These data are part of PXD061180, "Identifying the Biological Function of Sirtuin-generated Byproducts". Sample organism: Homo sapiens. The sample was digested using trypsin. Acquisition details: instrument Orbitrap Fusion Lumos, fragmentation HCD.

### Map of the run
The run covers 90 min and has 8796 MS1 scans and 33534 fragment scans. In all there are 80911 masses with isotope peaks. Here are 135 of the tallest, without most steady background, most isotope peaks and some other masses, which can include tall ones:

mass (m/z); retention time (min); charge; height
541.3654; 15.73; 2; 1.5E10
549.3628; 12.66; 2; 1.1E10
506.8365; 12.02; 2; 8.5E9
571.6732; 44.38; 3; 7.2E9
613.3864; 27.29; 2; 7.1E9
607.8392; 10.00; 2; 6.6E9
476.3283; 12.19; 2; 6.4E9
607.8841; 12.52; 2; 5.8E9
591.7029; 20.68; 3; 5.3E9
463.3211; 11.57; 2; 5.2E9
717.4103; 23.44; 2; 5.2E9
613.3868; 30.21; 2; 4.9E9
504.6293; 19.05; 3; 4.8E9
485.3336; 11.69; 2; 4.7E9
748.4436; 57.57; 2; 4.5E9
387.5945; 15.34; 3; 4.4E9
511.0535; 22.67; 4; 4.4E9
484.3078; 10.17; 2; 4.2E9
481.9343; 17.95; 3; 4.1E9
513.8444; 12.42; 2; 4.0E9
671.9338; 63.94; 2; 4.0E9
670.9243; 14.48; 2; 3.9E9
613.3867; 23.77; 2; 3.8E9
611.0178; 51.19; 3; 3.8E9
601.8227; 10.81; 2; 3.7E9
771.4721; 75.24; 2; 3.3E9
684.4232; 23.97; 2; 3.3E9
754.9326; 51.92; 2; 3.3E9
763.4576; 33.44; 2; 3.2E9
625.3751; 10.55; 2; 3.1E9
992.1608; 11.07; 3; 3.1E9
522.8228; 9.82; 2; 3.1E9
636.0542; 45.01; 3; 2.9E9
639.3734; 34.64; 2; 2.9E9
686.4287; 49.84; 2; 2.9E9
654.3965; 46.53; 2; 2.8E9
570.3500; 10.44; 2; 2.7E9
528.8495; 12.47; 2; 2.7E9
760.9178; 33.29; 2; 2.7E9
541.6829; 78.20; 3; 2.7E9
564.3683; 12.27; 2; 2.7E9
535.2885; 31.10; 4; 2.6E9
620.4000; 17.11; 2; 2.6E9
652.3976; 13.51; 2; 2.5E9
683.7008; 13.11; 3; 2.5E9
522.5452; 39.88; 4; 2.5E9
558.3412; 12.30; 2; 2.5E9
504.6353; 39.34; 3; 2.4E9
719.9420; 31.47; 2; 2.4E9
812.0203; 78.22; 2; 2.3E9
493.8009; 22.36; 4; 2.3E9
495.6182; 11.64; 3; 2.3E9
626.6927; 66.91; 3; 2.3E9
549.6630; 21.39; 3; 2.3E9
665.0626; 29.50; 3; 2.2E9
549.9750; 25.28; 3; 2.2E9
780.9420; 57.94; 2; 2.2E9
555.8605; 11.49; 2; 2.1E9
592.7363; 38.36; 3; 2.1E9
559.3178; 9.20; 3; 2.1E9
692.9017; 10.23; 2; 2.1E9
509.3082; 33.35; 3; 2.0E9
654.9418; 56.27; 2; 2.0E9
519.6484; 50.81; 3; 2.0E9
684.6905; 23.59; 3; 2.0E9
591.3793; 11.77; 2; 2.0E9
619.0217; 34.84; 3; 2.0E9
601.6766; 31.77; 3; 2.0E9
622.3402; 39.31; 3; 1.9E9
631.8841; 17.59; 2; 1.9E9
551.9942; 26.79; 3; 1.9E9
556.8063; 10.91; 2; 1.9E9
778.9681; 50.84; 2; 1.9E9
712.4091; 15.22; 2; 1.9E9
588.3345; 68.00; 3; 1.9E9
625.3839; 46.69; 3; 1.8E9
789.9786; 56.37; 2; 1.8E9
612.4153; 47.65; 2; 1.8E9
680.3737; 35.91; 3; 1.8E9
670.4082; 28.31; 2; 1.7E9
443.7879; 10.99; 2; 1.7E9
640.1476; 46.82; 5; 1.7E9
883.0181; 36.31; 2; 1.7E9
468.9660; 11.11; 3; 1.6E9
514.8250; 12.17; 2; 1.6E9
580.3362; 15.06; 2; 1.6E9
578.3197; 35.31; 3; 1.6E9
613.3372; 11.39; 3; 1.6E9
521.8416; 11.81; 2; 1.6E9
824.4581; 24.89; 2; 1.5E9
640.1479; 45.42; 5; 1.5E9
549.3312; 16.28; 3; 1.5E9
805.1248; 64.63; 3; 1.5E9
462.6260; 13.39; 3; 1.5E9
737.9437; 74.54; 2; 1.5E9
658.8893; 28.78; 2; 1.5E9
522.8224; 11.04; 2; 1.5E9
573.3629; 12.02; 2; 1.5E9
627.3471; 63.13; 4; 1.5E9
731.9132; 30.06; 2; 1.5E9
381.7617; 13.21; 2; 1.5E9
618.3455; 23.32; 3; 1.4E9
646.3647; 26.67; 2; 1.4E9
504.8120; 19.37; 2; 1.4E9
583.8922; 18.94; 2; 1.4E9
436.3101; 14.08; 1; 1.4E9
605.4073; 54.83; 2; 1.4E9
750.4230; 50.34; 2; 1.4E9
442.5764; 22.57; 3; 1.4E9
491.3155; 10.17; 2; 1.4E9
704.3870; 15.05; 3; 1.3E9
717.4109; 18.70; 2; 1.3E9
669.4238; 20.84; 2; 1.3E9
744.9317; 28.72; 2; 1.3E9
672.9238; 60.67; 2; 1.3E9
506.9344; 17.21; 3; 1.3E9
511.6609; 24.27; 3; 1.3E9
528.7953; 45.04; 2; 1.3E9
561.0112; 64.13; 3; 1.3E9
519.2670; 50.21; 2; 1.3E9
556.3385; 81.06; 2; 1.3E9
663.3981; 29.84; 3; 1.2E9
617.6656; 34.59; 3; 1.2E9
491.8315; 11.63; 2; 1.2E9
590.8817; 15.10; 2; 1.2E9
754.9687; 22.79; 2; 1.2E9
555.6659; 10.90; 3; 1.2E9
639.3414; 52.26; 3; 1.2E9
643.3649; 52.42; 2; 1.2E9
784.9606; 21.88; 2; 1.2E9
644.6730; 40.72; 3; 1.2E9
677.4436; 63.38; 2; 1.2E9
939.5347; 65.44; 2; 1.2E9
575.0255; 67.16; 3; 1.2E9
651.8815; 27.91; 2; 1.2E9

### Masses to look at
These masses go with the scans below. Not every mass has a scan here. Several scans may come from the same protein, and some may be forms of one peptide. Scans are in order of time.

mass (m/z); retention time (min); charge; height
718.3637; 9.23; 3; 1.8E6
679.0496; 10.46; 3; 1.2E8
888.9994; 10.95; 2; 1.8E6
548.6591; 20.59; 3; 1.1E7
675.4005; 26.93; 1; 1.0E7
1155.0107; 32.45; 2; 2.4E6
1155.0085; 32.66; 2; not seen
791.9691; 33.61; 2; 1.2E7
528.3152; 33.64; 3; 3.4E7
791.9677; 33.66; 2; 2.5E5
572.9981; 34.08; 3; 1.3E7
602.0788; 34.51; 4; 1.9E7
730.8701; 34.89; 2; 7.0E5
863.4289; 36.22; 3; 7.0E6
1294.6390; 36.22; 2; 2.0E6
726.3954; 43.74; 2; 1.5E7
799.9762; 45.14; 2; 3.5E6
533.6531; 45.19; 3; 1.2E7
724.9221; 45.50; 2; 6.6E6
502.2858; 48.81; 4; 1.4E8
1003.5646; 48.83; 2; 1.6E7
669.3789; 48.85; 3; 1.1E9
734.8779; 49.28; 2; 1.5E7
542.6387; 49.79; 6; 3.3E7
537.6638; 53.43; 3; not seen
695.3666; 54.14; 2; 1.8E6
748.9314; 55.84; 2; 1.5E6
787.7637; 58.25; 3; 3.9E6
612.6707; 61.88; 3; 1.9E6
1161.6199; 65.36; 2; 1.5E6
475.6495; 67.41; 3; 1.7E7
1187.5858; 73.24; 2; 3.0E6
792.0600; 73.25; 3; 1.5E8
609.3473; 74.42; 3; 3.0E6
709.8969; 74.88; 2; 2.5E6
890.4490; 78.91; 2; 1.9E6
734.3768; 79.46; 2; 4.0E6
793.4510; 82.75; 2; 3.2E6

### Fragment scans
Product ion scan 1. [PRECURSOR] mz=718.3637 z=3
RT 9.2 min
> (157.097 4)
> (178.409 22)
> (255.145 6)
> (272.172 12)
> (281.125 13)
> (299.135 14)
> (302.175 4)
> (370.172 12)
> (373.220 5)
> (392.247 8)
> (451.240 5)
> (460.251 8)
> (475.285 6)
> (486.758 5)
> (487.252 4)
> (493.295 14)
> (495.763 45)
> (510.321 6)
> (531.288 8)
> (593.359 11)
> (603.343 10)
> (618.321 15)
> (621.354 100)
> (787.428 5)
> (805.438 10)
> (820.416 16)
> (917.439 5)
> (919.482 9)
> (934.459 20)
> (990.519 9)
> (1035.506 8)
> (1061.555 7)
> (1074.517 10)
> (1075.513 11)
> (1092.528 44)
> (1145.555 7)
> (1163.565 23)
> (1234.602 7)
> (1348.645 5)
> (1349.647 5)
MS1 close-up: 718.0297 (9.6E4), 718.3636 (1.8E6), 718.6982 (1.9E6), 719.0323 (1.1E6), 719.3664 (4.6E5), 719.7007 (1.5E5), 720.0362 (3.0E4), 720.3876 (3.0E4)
Fragment assignments:
mz,ion
255.145,y2-NH3
272.172,y2
281.125,internal-PSN-H2O
299.135,internal-PSN
370.172,internal-PSNA
373.220,y3
392.247,b1
460.251,y4
475.285,b2-H2O
493.295,b2
531.288,y5
593.359,a3
603.343,b3-H2O
618.321,y6
621.354,b3
787.428,b5-H2O
805.438,b5
820.416,y8
917.439,y9-NH3
919.482,b6
934.459,y9
990.519,b7
1035.506,y10
1061.555,b8
1074.517,y11-H2O
1075.513,y11-H2O M+1
1092.528,y11
1145.555,y12-H2O
1163.565,y12
1234.602,y13
1348.645,y14
1349.647,y14 M+1
Proposed sequence: [TMTpro]-STQPSNAAGTNTTSASTPR
P(correct): 0.99
From: Ubiquilin-2 (UBQLN2, Q9UHD9)

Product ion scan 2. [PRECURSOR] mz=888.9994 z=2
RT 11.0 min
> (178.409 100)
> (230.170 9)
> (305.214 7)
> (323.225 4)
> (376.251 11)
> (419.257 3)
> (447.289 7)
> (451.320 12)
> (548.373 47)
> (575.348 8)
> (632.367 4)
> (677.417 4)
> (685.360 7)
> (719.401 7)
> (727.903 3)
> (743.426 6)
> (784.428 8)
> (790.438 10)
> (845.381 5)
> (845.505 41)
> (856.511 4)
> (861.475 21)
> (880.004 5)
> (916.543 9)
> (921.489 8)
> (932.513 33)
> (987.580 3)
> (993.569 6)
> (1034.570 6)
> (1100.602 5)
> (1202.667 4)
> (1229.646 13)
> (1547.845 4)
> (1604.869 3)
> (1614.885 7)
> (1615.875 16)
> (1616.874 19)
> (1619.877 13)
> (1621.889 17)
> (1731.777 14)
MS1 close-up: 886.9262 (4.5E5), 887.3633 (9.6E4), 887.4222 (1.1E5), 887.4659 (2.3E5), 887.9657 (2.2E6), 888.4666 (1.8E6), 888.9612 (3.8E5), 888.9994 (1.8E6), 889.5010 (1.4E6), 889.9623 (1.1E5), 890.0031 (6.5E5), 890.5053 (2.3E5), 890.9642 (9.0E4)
Fragment assignments:
mz,ion
305.214,tag ion
376.251,b1
447.289,b2
451.320,y1
548.373,y2
575.348,b3
632.367,b4
677.417,y3
719.401,b5
790.438,b6
845.505,y5
861.475,b7
880.004,p-H2O²⁺
916.543,y6
932.513,b8
987.580,y7
1100.602,b10
1202.667,y10
1229.646,b11
Proposed sequence: [TMTpro]-AAQGSAAAPAEPK[TMTpro]
P(correct): 0.90
From: Ubiquilin-2 (UBQLN2, Q9UHD9)

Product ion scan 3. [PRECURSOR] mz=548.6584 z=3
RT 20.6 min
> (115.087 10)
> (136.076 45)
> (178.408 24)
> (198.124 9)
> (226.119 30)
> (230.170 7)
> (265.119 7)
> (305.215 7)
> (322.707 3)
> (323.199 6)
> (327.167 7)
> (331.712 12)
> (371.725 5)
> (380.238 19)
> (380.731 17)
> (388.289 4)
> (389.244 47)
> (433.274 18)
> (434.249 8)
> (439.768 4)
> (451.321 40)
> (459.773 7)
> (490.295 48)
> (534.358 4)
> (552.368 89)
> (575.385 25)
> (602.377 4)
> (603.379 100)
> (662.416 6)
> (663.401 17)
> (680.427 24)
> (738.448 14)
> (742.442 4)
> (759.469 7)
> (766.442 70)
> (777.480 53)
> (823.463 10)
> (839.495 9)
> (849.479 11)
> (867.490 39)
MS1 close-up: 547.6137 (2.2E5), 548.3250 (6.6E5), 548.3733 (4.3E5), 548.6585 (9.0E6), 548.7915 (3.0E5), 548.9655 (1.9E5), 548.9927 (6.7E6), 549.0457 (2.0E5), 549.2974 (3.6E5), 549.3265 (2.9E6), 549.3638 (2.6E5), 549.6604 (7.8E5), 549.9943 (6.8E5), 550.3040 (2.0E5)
Fragment assignments:
mz,ion
136.076,Y immonium
198.124,internal-PQ-CO
226.119,internal-PQ
265.119,internal-YT
305.215,tag ion
327.167,internal-TPQ
331.712,y3-H2O²⁺
380.238,y4-H2O²⁺
380.731,y4-NH3²⁺
389.244,y4²⁺
433.274,b1
439.768,y5²⁺
451.321,y1
490.295,b2
534.358,y2-H2O
552.368,y2
575.385,a3
603.379,b3
662.416,y3-H2O
663.401,y3-NH3
680.427,y3
738.448,a4
759.469,y4-H2O
766.442,b4
777.480,y4
839.495,a5
849.479,b5-H2O
867.490,b5
Proposed sequence: [TMTpro]-QGLYTPQTK[TMTpro]
P(correct): 0.99
From: Kinetochore protein NDC80 homolog (NDC80, O14777)

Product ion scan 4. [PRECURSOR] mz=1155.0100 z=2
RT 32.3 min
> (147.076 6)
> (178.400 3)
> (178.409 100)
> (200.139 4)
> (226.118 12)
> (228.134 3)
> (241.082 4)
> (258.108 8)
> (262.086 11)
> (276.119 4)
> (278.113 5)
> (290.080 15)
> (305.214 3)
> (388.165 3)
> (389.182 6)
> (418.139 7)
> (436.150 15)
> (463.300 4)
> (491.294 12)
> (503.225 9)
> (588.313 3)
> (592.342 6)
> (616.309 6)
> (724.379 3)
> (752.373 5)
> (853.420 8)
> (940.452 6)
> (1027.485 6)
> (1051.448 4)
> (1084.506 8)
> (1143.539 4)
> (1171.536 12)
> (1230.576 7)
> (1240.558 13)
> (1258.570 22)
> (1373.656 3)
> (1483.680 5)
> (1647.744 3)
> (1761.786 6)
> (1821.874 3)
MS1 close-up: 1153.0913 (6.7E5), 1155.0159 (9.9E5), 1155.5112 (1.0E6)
Fragment assignments:
mz,ion
147.076,y1
200.139,internal-NI-CO
226.118,internal-PQ
228.134,internal-NI
258.108,y2-H2O
262.086,internal-TC[Carbamidomethyl]
276.119,y2
278.113,internal-YN
290.080,internal-C[Carbamidomethyl]E
305.214,tag ion
388.165,internal-NIC[Carbamidomethyl]
389.182,internal-PQY
418.139,y3-H2O
436.150,y3
463.300,a1
491.294,b1
503.225,internal-PQYN
592.342,b2
616.309,internal-PQYNI
724.379,a3
752.373,b3
853.420,b4
940.452,b5
1027.485,b6
1051.448,y8
1084.506,b7
1143.539,a8
1171.536,b8
1230.576,a9
1240.558,b9-H2O
1258.570,b9
1483.680,b11
Proposed sequence: [TMTpro]-WTC[Carbamidomethyl]TSSGSSPQYNIC[Carbamidomethyl]EQ
P(correct): 0.99
From: Cytoplasmic FMR1-interacting protein 1 (CYFIP1, Q7L576)

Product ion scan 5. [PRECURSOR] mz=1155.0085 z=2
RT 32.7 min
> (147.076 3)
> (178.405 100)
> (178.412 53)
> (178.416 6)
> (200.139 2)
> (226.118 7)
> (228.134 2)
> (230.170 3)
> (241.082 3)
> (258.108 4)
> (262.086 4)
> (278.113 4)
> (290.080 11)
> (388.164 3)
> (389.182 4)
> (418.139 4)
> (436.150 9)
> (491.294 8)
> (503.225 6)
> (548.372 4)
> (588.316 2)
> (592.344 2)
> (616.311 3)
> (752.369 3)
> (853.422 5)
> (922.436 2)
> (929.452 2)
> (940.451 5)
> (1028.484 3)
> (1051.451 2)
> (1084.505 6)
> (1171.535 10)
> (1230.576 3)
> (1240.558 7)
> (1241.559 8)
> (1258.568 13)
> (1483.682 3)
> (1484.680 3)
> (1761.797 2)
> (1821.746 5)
Same precursor as scan 4 and at about the same time. Recurring here: that scan's b5, b7, b8, b9, b11, y1, y3 and y8.
Fragment assignments:
mz,ion
147.076,y1
258.108,y2-H2O
388.164,internal-NIC[Carbamidomethyl]
389.182,internal-PQY
418.139,y3-H2O
436.150,y3
491.294,b1
503.225,internal-PQYN
592.344,b2
616.311,internal-PQYNI
752.369,b3
853.422,b4
922.436,b5-H2O
940.451,b5
1051.451,y8
1084.505,b7
1171.535,b8
1230.576,a9
1240.558,b9-H2O
1241.559,b9-H2O M+1
1258.568,b9
1483.682,b11
1484.680,b11 M+1
Proposed sequence: [TMTpro]-WTC[Carbamidomethyl]TSSGSSPQYNIC[Carbamidomethyl]EQ
P(correct): 0.99
From: Cytoplasmic FMR1-interacting protein 1 (CYFIP1, Q7L576)

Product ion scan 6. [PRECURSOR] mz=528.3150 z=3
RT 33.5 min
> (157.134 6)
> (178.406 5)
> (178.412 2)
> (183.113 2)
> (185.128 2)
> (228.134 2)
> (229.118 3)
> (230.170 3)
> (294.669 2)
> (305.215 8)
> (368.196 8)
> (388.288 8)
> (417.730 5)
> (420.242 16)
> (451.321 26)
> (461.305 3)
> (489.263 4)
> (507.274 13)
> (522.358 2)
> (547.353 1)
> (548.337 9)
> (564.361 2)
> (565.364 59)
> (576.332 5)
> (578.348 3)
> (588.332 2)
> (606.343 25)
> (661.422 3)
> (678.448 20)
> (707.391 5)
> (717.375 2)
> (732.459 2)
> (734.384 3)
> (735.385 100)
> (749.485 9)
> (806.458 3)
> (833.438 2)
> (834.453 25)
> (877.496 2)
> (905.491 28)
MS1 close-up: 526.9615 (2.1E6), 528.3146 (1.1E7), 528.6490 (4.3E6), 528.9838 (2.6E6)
Fragment assignments:
mz,ion
157.134,internal-AL-CO
185.128,internal-AL
228.134,internal-LN
229.118,internal-VE
305.215,tag ion
420.242,b1
451.321,y1
489.263,b2-H2O
507.274,b2
547.353,y2-H2O
548.337,y2-NH3
565.364,y2
578.348,a3
588.332,b3-H2O
606.343,b3
661.422,y3-NH3
678.448,y3
707.391,a4
717.375,b4-H2O
732.459,y4-NH3
735.385,b4
749.485,y4
806.458,a5
834.453,b5
877.496,a6
905.491,b6
Proposed sequence: [TMTpro]-N[Deamidated]SVEVALNK[TMTpro]
P(correct): 0.99
From: Tyrosine--tRNA ligase, cytoplasmic (YARS1, P54577)

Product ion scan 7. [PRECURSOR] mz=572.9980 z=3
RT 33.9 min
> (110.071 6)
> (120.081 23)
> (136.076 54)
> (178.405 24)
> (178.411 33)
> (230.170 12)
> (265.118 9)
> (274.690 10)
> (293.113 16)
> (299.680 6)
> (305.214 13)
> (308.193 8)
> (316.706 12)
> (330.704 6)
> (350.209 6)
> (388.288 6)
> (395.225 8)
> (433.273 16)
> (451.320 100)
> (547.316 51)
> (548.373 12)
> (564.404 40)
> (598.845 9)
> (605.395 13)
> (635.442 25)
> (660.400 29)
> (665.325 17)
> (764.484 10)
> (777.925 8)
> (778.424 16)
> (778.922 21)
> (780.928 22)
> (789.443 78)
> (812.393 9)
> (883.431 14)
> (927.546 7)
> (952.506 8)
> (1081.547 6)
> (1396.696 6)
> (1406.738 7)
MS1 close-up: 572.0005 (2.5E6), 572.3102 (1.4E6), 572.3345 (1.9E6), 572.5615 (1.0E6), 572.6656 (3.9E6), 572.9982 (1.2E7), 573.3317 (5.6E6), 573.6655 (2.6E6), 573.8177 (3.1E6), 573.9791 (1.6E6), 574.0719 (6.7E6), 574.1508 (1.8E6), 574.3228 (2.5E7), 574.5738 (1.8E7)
Fragment assignments:
mz,ion
136.076,Y immonium
265.118,internal-EY-CO
293.113,internal-EY
305.214,tag ion
433.273,b1
451.320,y1
547.316,b2
564.404,y2
635.442,y3
660.400,b3
764.484,y4
789.443,b4
927.546,y5
952.506,b5
1081.547,b6
Proposed sequence: [TMTpro]-QNIEYEALK[TMTpro] selected as M+1
P(correct): 0.99
From: Intraflagellar transport protein 74 homolog (IFT74, Q96LB3)

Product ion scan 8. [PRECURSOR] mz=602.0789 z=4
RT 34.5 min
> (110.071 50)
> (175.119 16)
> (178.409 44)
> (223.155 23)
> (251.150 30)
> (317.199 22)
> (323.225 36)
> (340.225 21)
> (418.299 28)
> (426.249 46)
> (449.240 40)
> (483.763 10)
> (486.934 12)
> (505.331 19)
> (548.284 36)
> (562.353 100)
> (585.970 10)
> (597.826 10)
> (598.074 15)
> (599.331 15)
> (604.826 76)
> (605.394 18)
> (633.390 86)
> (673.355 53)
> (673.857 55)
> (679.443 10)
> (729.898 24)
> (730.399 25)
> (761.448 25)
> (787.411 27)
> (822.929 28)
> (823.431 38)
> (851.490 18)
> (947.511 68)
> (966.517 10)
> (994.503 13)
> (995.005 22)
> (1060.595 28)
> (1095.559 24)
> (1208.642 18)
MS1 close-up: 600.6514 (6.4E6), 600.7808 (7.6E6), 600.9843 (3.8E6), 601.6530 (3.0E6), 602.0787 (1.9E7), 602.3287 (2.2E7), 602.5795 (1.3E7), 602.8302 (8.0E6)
Fragment assignments: no ion series assigned
Proposed sequence: no peptide assigned

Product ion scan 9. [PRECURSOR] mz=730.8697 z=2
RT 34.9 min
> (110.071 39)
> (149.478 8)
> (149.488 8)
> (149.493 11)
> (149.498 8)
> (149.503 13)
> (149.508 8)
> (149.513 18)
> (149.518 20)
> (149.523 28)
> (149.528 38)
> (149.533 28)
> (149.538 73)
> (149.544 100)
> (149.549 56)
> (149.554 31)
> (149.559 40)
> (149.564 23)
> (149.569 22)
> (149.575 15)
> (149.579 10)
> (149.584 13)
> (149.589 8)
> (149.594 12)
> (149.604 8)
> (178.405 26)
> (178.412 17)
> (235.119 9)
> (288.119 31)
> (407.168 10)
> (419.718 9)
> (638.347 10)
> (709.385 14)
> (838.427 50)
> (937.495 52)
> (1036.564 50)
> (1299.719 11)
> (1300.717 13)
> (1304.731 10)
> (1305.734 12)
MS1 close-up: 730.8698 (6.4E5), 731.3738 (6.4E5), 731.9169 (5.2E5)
Fragment assignments:
mz,ion
110.071,H immonium
288.119,y3
407.168,y4-H2O
638.347,b3
709.385,b4
838.427,b5
937.495,b6
1036.564,b7
Proposed sequence: [TMTpro]-DFAAEVVHPGD
P(correct): 0.99
From: Tyrosine--tRNA ligase, cytoplasmic (YARS1, P54577)

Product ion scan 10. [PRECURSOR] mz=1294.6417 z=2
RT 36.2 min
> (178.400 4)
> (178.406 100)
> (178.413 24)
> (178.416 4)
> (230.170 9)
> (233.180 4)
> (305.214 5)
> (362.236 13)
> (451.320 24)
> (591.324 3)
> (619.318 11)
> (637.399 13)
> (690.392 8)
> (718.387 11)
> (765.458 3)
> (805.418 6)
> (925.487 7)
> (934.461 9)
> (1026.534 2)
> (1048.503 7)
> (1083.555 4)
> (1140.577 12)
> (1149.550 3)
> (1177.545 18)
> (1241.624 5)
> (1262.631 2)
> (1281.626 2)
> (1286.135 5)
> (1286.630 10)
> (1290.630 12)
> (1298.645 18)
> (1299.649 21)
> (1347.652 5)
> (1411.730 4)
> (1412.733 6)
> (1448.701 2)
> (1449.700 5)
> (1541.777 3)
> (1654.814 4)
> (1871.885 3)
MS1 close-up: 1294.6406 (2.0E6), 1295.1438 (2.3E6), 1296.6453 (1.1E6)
Fragment assignments:
mz,ion
305.214,tag ion
362.236,b1
451.320,y1
591.324,a3
619.318,b3
637.399,y2
690.392,a4
718.387,b4
765.458,y3
805.418,b5
925.487,y4
934.461,b6
1026.534,y5
1048.503,b7
1083.555,y6
1140.577,y7
1149.550,a8
1177.545,b8
1241.624,y8
1262.631,a9
1281.626,y9-NH3
1286.135,p-NH3²⁺
1286.630,p-NH3²⁺ M+1
1290.630,b9
1298.645,y9
1299.649,y9 M+1
1347.652,b10
1411.730,y10
1412.733,y10 M+1
1448.701,b11
1654.814,y12
Proposed sequence: [TMTpro]-GPC[Carbamidomethyl]VSENEIGTGGTC[Carbamidomethyl]QWK[TMTpro]
P(correct): 0.99
From: Protein transport protein Sec23A (SEC23A, Q15436)

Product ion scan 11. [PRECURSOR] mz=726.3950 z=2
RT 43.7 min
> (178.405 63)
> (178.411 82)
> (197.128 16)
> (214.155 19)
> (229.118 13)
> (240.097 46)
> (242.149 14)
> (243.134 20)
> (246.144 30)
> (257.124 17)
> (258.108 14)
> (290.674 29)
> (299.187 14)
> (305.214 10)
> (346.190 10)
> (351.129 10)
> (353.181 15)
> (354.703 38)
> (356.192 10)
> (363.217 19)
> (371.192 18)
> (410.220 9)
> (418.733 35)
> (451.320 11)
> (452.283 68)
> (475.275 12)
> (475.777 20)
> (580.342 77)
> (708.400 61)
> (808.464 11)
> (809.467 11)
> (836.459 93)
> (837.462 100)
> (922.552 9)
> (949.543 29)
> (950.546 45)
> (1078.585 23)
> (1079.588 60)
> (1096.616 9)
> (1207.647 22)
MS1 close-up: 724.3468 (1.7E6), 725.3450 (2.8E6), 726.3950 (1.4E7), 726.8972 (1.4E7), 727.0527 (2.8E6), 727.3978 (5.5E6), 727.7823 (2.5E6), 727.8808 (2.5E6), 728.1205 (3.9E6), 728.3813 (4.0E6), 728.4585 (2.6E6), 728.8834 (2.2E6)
Fragment assignments:
mz,ion
229.118,y2-NH3
246.144,y2
305.214,tag ion
353.181,internal-QLE-H2O
356.192,y3-H2O
371.192,internal-QLE
452.283,b1
580.342,b2
708.400,b3
808.464,a4
809.467,a4 M+1
836.459,b4
837.462,b4 M+1
949.543,b5
1078.585,b6
Proposed sequence: [TMTpro]-FQQQLEQLN
P(correct): 0.99
From: Ubiquilin-2 (UBQLN2, Q9UHD9) (or a close relative)

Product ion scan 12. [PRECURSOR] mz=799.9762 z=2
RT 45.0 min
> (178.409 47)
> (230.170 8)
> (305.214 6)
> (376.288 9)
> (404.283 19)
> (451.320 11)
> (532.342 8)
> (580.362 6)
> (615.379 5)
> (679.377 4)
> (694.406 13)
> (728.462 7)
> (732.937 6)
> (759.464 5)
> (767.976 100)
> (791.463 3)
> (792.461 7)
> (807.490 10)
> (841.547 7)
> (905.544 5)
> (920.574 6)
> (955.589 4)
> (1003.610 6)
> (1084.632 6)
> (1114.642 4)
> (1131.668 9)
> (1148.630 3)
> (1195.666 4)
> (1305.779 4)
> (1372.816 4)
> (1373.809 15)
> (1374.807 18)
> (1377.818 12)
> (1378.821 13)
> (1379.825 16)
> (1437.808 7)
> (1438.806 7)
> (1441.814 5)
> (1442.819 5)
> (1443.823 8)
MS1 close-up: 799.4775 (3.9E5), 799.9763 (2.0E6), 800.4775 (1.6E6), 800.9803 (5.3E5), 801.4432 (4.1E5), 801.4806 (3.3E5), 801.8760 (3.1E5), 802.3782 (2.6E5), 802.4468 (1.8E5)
Fragment assignments:
mz,ion
305.214,tag ion
376.288,a1
404.283,b1
451.320,y1
532.342,b2
580.362,y2
615.379,b3-CH4SO
679.377,b3
694.406,y3
728.462,b4-CH4SO
767.976,p-CH4SO²⁺
791.463,p-NH3²⁺
792.461,b4
807.490,y4
841.547,b5-CH4SO
905.544,b5
920.574,y5
955.589,b6-CH4SO
1003.610,y6-CH4SO
1084.632,b7-CH4SO
1131.668,y7-CH4SO
1148.630,b7
1195.666,y7
Proposed sequence: [TMTpro]-VQM[Oxidation]LLNEK[TMTpro]
P(correct): 0.99
From: Multiple inositol polyphosphate phosphatase 1 (MINPP1, Q9UNW1)

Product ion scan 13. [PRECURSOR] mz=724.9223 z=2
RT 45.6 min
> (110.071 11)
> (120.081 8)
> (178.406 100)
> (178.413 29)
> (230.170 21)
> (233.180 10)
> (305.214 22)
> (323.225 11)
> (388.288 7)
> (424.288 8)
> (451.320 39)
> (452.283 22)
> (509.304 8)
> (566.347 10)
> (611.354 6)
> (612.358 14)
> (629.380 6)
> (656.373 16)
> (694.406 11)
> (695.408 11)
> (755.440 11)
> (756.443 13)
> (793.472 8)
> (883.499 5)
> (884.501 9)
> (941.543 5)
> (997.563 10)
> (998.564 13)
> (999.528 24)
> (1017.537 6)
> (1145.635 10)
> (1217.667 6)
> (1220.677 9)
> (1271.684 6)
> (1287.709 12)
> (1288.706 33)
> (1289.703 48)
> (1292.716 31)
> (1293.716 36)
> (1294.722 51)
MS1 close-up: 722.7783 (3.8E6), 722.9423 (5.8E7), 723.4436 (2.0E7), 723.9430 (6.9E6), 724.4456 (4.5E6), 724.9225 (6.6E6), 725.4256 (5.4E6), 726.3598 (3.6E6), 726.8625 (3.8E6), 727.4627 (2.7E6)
Fragment assignments:
mz,ion
120.081,F immonium
305.214,tag ion
424.288,a1
451.320,y1
452.283,b1
509.304,b2
566.347,y2
656.373,b3
694.406,y3
755.440,b4
793.472,y4
883.499,b5
997.563,y6
998.564,y6 M+1
Proposed sequence: [TMTpro]-FGFVQDK[TMTpro]
P(correct): 0.99
From: GATOR1 complex protein DEPDC5 (DEPDC5, O75140)

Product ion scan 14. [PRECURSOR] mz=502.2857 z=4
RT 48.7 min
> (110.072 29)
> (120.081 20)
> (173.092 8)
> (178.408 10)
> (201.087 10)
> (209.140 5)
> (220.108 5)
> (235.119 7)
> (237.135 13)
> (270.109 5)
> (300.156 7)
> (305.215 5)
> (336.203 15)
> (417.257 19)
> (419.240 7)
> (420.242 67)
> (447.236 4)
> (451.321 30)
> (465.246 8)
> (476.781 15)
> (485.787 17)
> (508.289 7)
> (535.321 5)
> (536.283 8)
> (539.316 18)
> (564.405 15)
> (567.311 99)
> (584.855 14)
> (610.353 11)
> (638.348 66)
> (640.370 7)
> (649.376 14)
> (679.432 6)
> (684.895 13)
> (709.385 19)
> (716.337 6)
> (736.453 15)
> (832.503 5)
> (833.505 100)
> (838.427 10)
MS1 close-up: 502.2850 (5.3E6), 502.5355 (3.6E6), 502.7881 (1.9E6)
Against scan 9, the neutral mass is about 545.39 Da heavier. The peaks in common include that scan's b3, b4 and b5. Shifted by that mass: scan 9's y3 to 833.505 (y5 here).
Fragment assignments:
mz,ion
110.072,H immonium
120.081,F immonium
173.092,internal-AE-CO
201.087,internal-AE
209.140,internal-VH-CO
235.119,internal-HP
237.135,internal-VH
270.109,internal-PGD
300.156,internal-AEV
305.215,tag ion
336.203,internal-VVH
417.257,y5²⁺
420.242,b1
451.321,y1
465.246,internal-EVVH
476.781,y6-H2O²⁺
485.787,y6²⁺
535.321,y7²⁺
539.316,a2
564.405,y2
567.311,b2
584.855,y8²⁺
610.353,a3
638.348,b3
640.370,y9-H2O²⁺
649.376,y9²⁺
679.432,y3
684.895,y10²⁺
709.385,b4
736.453,y4
833.505,y5
838.427,b5
Proposed sequence: [TMTpro]-DFAAEVVHPGDLK[TMTpro]
P(correct): 0.99
From: Tyrosine--tRNA ligase, cytoplasmic (YARS1, P54577)

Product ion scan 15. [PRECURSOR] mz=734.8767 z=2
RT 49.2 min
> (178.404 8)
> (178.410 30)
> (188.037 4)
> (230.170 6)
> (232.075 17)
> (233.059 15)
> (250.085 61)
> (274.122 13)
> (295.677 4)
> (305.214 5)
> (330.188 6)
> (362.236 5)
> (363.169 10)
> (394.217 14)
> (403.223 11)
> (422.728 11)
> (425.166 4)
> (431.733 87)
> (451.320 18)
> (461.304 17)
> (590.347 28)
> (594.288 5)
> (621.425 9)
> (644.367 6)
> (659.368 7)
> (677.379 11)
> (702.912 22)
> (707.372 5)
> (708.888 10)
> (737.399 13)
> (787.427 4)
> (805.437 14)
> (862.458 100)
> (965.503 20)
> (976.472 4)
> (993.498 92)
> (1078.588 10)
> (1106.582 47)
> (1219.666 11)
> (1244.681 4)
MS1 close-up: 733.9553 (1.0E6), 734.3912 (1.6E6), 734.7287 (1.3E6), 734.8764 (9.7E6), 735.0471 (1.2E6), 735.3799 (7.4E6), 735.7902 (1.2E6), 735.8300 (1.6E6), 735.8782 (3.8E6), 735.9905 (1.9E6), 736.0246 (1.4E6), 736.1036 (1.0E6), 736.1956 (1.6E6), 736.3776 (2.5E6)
Fragment assignments:
mz,ion
232.075,y2-H2O
250.085,y2
274.122,internal-LC[Carbamidomethyl]
305.214,tag ion
362.236,b1
363.169,y3
461.304,b2
590.347,b3
659.368,b4-H2O
677.379,b4
787.427,b5-H2O
805.437,b5
862.458,b6
965.503,a7
976.472,b7-NH3
993.498,b7
1078.588,a8
1106.582,b8
1219.666,b9
Proposed sequence: [TMTpro]-GVESQGMLLC[Carbamidomethyl]A
P(correct): 0.99
From: Tyrosine--tRNA ligase, cytoplasmic (YARS1, P54577)

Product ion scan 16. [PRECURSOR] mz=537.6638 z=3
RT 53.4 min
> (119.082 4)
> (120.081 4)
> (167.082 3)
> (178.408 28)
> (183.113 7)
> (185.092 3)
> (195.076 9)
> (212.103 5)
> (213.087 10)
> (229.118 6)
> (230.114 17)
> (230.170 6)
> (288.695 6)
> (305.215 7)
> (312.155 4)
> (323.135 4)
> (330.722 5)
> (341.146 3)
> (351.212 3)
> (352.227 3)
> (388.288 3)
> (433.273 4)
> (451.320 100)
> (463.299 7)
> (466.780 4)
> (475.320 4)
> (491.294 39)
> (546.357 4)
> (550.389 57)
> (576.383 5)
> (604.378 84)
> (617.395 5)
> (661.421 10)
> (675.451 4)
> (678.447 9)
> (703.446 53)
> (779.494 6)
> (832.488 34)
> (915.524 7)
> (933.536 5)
Fragment assignments:
mz,ion
212.103,internal-TQ-H2O
229.118,internal-VE
230.114,internal-TQ
305.215,tag ion
451.320,y1
463.299,a1
491.294,b1
550.389,y2
576.383,a2
604.378,b2
661.421,y3-NH3
675.451,a3
678.447,y3
703.446,b3
779.494,y4
832.488,b4
915.524,b5-H2O
933.536,b5
Proposed sequence: [TMTpro]-WLVETQVK[TMTpro]
P(correct): 0.99
From: Protein PIMREG (PIMREG, Q9BSJ6)

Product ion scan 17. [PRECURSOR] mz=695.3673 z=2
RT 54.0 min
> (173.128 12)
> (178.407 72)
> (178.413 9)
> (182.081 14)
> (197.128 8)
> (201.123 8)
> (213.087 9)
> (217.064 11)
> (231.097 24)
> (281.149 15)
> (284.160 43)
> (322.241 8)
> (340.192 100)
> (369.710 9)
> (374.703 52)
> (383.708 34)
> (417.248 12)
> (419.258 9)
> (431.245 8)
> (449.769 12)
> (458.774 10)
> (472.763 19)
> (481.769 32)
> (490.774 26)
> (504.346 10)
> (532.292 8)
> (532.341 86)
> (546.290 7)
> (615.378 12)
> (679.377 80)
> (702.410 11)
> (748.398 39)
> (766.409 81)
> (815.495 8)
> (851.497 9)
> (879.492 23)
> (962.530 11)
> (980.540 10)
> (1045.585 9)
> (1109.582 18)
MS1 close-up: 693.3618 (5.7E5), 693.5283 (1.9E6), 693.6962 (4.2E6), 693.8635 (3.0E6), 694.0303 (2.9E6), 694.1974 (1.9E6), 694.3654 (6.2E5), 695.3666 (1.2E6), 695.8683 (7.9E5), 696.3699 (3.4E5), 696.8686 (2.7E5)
Fragment assignments:
mz,ion
173.128,internal-SL-CO
182.081,y1
201.123,internal-SL
213.087,internal-TE-H2O
231.097,internal-TE
281.149,y2
419.258,b2
504.346,a3
532.341,b3
615.378,b4-CH4SO
679.377,b4
702.410,b5-CH4SO
748.398,b5-H2O
766.409,b5
815.495,b6-CH4SO
851.497,a6
879.492,b6
962.530,b7-H2O
980.540,b7
1045.585,b8-CH4SO
1109.582,b8
Proposed sequence: [TMTpro]-GGIM[Oxidation]SLTEVY
P(correct): 0.99
From: Vacuolar protein-sorting-associated protein 36 (VPS36, Q86VN1)

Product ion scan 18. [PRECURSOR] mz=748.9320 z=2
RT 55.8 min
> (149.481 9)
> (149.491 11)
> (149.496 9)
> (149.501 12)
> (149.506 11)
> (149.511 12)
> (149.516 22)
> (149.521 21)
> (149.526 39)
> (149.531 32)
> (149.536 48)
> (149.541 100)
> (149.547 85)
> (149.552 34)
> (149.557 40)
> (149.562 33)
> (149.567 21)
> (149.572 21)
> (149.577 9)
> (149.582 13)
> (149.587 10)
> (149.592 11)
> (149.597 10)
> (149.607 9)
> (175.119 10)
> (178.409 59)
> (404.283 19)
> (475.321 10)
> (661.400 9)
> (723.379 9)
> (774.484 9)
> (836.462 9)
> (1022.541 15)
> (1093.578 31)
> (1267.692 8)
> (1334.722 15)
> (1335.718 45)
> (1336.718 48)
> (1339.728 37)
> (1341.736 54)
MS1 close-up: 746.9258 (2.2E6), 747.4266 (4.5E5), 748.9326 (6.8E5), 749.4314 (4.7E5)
Fragment assignments:
mz,ion
175.119,y1
404.283,b1
475.321,b2
661.400,b3
723.379,y7
774.484,b4
836.462,y8
1022.541,y9
1093.578,y10
Proposed sequence: [TMTpro]-VAWLAGGTVYR
P(correct): 0.85
From: Immunoglobulin superfamily member 8 (IGSF8, Q969P0)

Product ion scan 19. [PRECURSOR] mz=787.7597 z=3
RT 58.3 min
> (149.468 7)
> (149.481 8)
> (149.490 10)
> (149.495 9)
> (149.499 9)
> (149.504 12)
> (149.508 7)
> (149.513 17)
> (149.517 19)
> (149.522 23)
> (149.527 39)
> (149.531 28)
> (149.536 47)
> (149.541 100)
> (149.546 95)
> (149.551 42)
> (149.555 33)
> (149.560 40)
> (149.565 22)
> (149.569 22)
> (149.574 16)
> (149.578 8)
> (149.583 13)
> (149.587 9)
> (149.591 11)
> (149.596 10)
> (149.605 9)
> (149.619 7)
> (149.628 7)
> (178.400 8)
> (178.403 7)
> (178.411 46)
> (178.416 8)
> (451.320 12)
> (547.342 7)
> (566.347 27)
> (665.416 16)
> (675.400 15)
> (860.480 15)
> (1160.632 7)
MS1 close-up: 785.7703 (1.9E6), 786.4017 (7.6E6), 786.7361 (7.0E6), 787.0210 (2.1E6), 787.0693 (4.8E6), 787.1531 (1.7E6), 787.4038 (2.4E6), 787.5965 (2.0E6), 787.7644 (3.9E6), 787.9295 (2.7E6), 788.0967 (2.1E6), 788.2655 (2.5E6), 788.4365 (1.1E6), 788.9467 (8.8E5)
Fragment assignments:
mz,ion
451.320,y1
547.342,b2
566.347,y2
665.416,y3
675.400,b3
860.480,b5
Proposed sequence: [TMTpro]-ELQGQLADYNM[Oxidation]LVDK[TMTpro]
P(correct): 0.90
From: Intraflagellar transport protein 74 homolog (IFT74, Q96LB3)

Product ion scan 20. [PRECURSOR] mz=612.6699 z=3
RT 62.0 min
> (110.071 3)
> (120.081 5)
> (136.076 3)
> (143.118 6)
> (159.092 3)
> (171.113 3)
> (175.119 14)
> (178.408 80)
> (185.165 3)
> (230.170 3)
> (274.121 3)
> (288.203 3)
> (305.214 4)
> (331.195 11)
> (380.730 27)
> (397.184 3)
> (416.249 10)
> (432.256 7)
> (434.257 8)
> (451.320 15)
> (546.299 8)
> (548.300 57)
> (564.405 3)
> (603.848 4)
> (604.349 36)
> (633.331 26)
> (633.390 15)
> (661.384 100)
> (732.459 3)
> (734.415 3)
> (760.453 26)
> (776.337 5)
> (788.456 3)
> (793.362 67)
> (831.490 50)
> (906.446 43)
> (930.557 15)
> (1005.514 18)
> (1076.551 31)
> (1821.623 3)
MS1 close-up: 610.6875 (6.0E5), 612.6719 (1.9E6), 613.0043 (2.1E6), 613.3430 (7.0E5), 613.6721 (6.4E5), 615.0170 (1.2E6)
Fragment assignments:
mz,ion
143.118,internal-VA-CO
171.113,internal-VA
175.119,y1
274.121,internal-LC[Carbamidomethyl]
288.203,y2
305.214,tag ion
397.184,y7²⁺
432.256,y4
434.257,b1
546.299,y5
548.300,b2
633.331,y6
633.390,a3
661.384,b3
732.459,a4
760.453,b4
776.337,y7-NH3
793.362,y7
831.490,b5
906.446,y8
930.557,b6
1005.514,y9
1076.551,y10
Proposed sequence: [TMTpro]-ENLVAVLC[Carbamidomethyl]SNGSIR
P(correct): 0.99
From: WD repeat-containing protein 89 (WDR89, Q96FK6)

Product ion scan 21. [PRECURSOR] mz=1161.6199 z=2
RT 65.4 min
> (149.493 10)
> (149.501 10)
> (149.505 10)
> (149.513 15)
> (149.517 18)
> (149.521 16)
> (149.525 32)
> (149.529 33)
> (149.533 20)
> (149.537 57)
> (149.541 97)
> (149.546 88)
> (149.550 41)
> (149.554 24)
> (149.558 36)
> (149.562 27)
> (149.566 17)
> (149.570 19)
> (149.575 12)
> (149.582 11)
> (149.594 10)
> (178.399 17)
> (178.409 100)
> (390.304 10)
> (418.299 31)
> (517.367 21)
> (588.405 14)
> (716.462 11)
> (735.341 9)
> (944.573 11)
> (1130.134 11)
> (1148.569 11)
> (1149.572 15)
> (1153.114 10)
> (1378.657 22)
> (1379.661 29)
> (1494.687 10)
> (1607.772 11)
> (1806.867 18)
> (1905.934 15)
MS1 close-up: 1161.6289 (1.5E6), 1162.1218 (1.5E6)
Fragment assignments:
mz,ion
390.304,a1
418.299,b1
517.367,b2
588.405,b3
716.462,b4
735.341,y7
944.573,b6
1148.569,y12
1149.572,y12 M+1
1378.657,y14
1379.661,y14 M+1
Proposed sequence: [TMTpro]-LVAQLDTEGVGSLGPGYEGR
P(correct): 0.90
From: Immunoglobulin superfamily member 8 (IGSF8, Q969P0)

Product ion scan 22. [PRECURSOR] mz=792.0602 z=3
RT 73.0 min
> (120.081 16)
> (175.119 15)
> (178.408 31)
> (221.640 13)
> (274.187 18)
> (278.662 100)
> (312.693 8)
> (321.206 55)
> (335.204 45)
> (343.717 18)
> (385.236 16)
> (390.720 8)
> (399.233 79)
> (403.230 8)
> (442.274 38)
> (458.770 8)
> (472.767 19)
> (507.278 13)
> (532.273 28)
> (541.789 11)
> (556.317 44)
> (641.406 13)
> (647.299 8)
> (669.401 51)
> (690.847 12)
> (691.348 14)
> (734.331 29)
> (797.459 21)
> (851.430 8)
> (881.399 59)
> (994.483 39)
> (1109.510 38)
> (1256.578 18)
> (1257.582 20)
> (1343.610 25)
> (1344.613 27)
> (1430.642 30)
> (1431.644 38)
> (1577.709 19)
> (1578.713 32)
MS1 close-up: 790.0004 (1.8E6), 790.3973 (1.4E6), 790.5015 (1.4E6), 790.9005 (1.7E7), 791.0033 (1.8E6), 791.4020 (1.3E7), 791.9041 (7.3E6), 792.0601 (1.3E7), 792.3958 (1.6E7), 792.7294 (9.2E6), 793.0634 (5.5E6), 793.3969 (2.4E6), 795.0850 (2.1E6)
Fragment assignments:
mz,ion
120.081,F immonium
175.119,y1
221.640,b1²⁺
274.187,y2
278.662,b2²⁺
335.204,b3²⁺
390.720,b4-NH3²⁺
399.233,b4²⁺
403.230,y3
442.274,b1
472.767,b5²⁺
507.278,b6-H2O²⁺
532.273,y4
556.317,b2
641.406,a3
647.299,y5
669.401,b3
690.847,b9²⁺
691.348,b9²⁺ M+1
734.331,y6
797.459,b4
881.399,y7
994.483,y8
1109.510,y9
1256.578,y10
1257.582,y10 M+1
1343.610,y11
1344.613,y11 M+1
1430.642,y12
1431.644,y12 M+1
1577.709,y13
1578.713,y13 M+1
Proposed sequence: [TMTpro]-HNIQFSSFDIFSDEEVR
P(correct): 0.99
From: Glutaredoxin-3 (GLRX3, O76003)

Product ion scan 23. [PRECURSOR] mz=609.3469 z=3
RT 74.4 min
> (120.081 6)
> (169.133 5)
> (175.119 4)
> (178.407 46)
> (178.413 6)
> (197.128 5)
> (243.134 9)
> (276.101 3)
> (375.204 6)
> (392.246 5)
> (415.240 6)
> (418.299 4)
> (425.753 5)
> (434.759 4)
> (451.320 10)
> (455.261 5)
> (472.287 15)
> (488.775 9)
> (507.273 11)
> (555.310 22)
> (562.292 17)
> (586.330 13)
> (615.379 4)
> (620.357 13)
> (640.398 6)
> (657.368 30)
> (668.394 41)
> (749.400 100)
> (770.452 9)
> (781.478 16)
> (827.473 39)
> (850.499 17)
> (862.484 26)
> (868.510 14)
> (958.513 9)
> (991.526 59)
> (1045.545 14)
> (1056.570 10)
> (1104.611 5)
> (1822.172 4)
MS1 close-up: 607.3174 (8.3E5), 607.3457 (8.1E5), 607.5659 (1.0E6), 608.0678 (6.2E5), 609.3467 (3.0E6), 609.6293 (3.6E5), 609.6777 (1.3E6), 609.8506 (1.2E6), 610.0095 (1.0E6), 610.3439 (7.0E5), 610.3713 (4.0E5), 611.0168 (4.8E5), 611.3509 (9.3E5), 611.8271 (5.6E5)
Fragment assignments:
mz,ion
169.133,internal-PV-CO
175.119,y1
197.128,internal-PV
276.101,internal-SMG
392.246,b1
455.261,y4-NH3
472.287,y4
555.310,b2
586.330,y5
640.398,a3
657.368,y6
668.394,b3
770.452,y7
781.478,b4
827.473,y8
850.499,b5-H2O
868.510,b5
958.513,y9
1045.545,y10
1056.570,b7
Proposed sequence: [TMTpro]-SYLLSMGIANPVTR
P(correct): 0.99
From: Vacuolar protein-sorting-associated protein 36 (VPS36, Q86VN1)

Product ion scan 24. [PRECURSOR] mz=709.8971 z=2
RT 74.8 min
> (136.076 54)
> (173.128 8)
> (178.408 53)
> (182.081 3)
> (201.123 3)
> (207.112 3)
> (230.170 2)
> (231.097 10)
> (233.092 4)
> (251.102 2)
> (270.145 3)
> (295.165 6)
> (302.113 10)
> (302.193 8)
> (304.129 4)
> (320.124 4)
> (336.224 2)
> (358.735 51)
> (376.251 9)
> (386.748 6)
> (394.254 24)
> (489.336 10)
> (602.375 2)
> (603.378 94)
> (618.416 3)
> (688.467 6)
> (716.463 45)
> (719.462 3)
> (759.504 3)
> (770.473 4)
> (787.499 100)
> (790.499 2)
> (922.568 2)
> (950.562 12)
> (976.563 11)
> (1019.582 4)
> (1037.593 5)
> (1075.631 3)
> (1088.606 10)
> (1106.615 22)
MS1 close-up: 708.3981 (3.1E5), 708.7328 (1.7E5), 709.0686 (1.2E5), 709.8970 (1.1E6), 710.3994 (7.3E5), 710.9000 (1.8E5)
Fragment assignments:
mz,ion
136.076,Y immonium
173.128,internal-SI-CO
182.081,y1
201.123,internal-SI
233.092,internal-YS-H2O
251.102,internal-YS
295.165,y2
376.251,b1
489.336,b2
603.378,b3
688.467,a4
716.463,b4
759.504,a5
770.473,b5-NH3
787.499,b5
922.568,a6
950.562,b6
1019.582,b7-H2O
1037.593,b7
1106.615,b8-H2O
Proposed sequence: [TMTpro]-ALNLAYSSIY
P(correct): 0.99
From: Cytoplasmic FMR1-interacting protein 1 (CYFIP1, Q7L576)

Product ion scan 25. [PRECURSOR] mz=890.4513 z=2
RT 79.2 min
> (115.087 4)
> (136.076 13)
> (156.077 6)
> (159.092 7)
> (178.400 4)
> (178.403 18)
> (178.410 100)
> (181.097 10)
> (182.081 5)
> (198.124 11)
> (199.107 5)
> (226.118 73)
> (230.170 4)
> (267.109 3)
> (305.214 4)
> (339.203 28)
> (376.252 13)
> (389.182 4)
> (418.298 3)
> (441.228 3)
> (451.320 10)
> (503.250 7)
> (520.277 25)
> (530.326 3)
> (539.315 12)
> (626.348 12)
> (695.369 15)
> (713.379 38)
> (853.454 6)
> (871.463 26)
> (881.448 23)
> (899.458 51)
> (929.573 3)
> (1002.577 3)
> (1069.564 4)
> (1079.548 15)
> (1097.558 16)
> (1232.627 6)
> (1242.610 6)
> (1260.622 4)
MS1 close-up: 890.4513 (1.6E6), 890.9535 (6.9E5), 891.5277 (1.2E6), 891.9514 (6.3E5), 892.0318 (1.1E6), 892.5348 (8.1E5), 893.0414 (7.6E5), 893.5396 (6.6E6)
Fragment assignments:
mz,ion
136.076,Y immonium
159.092,W immonium
181.097,internal-PT-H2O
182.081,y1
198.124,internal-PQ-CO
199.107,internal-PT
226.118,internal-PQ
305.214,tag ion
339.203,internal-PQL
376.252,b1
389.182,internal-YPQ
503.250,y4-NH3
520.277,y4
539.315,b2
626.348,b3
695.369,b4-H2O
713.379,b4
871.463,a5
881.448,y7
899.458,b5
1069.564,a7
1079.548,b7-H2O
1097.558,b7
1232.627,a8
1242.610,b8-H2O
1260.622,b8
Proposed sequence: [TMTpro]-AYSSWPTYPQLY
P(correct): 0.99
From: Glutaredoxin-3 (GLRX3, O76003)

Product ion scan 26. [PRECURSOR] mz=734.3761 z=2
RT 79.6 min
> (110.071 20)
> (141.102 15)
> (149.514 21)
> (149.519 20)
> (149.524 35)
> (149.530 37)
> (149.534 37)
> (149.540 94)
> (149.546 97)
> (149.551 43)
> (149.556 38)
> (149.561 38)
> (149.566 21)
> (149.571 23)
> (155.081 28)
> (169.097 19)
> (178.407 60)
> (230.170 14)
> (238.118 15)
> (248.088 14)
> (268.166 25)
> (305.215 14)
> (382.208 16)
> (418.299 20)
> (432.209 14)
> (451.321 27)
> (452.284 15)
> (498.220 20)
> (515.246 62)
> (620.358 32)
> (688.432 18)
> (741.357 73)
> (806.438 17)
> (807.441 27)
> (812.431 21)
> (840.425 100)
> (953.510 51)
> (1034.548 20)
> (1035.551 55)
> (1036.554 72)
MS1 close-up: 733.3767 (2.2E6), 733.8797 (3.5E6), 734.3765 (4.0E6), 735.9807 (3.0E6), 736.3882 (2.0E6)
Fragment assignments:
mz,ion
248.088,y2
268.166,internal-IPG
305.215,tag ion
382.208,internal-PGLN
452.284,b1
498.220,y5-NH3
515.246,y5
741.357,b3
812.431,a4
840.425,b4
953.510,b5
Proposed sequence: [TMTpro]-FC[Carbamidomethyl]EVIPGLND
P(correct): 0.99
From: Inositol-3-phosphate synthase 1 (ISYNA1, Q9NPH2)

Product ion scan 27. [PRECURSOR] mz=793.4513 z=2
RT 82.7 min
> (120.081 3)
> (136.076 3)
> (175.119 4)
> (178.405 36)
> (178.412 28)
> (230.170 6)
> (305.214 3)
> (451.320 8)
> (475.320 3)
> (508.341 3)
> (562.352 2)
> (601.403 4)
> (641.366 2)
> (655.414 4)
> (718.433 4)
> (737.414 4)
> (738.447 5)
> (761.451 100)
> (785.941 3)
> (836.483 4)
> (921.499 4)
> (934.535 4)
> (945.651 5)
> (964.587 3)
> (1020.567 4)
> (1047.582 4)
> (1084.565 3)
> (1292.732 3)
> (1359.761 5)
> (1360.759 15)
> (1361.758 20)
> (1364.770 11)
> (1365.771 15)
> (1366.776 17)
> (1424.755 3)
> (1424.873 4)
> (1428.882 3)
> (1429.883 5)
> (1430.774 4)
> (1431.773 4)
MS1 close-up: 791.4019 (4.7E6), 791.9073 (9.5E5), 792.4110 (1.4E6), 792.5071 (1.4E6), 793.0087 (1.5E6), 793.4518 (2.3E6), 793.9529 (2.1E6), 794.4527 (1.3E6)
Fragment assignments:
mz,ion
120.081,F immonium
175.119,y1
305.214,tag ion
475.320,b2
562.352,b3
601.403,y5
761.451,p-CH4SO²⁺
921.499,b6-CH4SO
1020.567,b7-CH4SO
1047.582,y9-CH4SO
1084.565,b7
1292.732,b9-H2O
Proposed sequence: [TMTpro]-GLSM[Oxidation]FEVILTR
P(correct): 0.70
From: Cytoplasmic FMR1-interacting protein 1 (CYFIP1, Q7L576) (or a close relative), if the peptide is right

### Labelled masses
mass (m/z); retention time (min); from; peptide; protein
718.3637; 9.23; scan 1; [TMTpro]-STQPSNAAGTNTTSASTPR; UBQLN2
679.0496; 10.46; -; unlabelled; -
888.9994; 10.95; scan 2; [TMTpro]-AAQGSAAAPAEPK[TMTpro]; UBQLN2
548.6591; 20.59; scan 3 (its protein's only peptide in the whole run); [TMTpro]-QGLYTPQTK[TMTpro]; NDC80 (rests on one peptide)
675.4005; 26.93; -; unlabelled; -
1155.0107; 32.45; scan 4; [TMTpro]-WTC[Carbamidomethyl]TSSGSSPQYNIC[Carbamidomethyl]EQ; CYFIP1
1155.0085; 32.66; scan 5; [TMTpro]-WTC[Carbamidomethyl]TSSGSSPQYNIC[Carbamidomethyl]EQ; CYFIP1
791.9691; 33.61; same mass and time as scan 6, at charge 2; [TMTpro]-N[Deamidated]SVEVALNK[TMTpro]; YARS1
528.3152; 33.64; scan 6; [TMTpro]-N[Deamidated]SVEVALNK[TMTpro]; YARS1
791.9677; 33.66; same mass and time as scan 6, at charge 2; [TMTpro]-N[Deamidated]SVEVALNK[TMTpro]; YARS1
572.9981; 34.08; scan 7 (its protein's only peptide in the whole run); [TMTpro]-QNIEYEALK[TMTpro] selected as M+1; IFT74 (rests on one peptide)
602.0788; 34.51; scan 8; unlabelled; -
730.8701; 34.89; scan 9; [TMTpro]-DFAAEVVHPGD; YARS1
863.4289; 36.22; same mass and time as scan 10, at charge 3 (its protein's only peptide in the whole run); [TMTpro]-GPC[Carbamidomethyl]VSENEIGTGGTC[Carbamidomethyl]QWK[TMTpro]; SEC23A (rests on one peptide)
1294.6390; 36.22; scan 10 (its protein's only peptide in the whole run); [TMTpro]-GPC[Carbamidomethyl]VSENEIGTGGTC[Carbamidomethyl]QWK[TMTpro]; SEC23A (rests on one peptide)
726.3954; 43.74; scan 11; [TMTpro]-FQQQLEQLN; UBQLN2 (or a close relative)
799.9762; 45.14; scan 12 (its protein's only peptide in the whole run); [TMTpro]-VQM[Oxidation]LLNEK[TMTpro]; MINPP1 (rests on one peptide)
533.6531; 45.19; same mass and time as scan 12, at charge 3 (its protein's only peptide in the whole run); [TMTpro]-VQM[Oxidation]LLNEK[TMTpro]; MINPP1 (rests on one peptide)
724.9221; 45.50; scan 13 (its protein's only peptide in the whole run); [TMTpro]-FGFVQDK[TMTpro]; DEPDC5 (rests on one peptide)
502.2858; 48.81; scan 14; [TMTpro]-DFAAEVVHPGDLK[TMTpro]; YARS1
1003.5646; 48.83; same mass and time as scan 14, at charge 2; [TMTpro]-DFAAEVVHPGDLK[TMTpro]; YARS1
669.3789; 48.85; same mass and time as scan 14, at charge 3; [TMTpro]-DFAAEVVHPGDLK[TMTpro]; YARS1
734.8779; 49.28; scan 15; [TMTpro]-GVESQGMLLC[Carbamidomethyl]A; YARS1
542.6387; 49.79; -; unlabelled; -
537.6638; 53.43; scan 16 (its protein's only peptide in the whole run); [TMTpro]-WLVETQVK[TMTpro]; PIMREG (rests on one peptide)
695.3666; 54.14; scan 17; [TMTpro]-GGIM[Oxidation]SLTEVY; VPS36
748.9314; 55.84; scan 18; [TMTpro]-VAWLAGGTVYR; IGSF8
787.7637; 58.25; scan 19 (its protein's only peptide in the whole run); [TMTpro]-ELQGQLADYNM[Oxidation]LVDK[TMTpro]; IFT74 (rests on one peptide)
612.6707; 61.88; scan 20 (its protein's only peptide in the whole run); [TMTpro]-ENLVAVLC[Carbamidomethyl]SNGSIR; WDR89 (rests on one peptide)
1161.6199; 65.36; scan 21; [TMTpro]-LVAQLDTEGVGSLGPGYEGR; IGSF8
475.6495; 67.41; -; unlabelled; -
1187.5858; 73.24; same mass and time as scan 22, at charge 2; [TMTpro]-HNIQFSSFDIFSDEEVR; GLRX3
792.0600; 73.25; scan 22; [TMTpro]-HNIQFSSFDIFSDEEVR; GLRX3
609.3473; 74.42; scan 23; [TMTpro]-SYLLSMGIANPVTR; VPS36
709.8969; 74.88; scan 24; [TMTpro]-ALNLAYSSIY; CYFIP1
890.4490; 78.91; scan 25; [TMTpro]-AYSSWPTYPQLY; GLRX3
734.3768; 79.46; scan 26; [TMTpro]-FC[Carbamidomethyl]EVIPGLND; ISYNA1
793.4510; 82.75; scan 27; [TMTpro]-GLSM[Oxidation]FEVILTR (uncertain); CYFIP1 (or a close relative), if the peptide is right

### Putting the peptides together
- Scans 1, 2 and 11: 3 peptides of Ubiquilin-2 (UBQLN2, Q9UHD9). These scans cover residues 19-31, 112-130 and 582-590 of its 624 residues. 1 of the peptides could also come from a close relative.
- Scans 4, 5 and 24: 2 peptides of Cytoplasmic FMR1-interacting protein 1 (CYFIP1, Q7L576). These scans cover residues 332-348 and 893-902 of its 1253 residues. Scan 27 may belong here too.
- Scans 6, 9, 14 and 15: 4 peptides of Tyrosine--tRNA ligase, cytoplasmic (YARS1, P54577). These scans cover residues 298-319 and 433-443 of its 528 residues.
- Scans 7 and 19: 2 peptides of Intraflagellar transport protein 74 homolog (IFT74, Q96LB3). These scans cover residues 145-159 and 522-530 of its 600 residues.
- Scans 17 and 23: 2 peptides of Vacuolar protein-sorting-associated protein 36 (VPS36, Q86VN1). These scans cover residues 219-232 and 261-270 of its 386 residues.
- Scans 18 and 21: 2 peptides of Immunoglobulin superfamily member 8 (IGSF8, Q969P0). These scans cover residues 358-377 and 444-454 of its 613 residues.
- Scans 22 and 25: 2 peptides of Glutaredoxin-3 (GLRX3, O76003). These scans cover residues 172-188 and 193-204 of its 335 residues.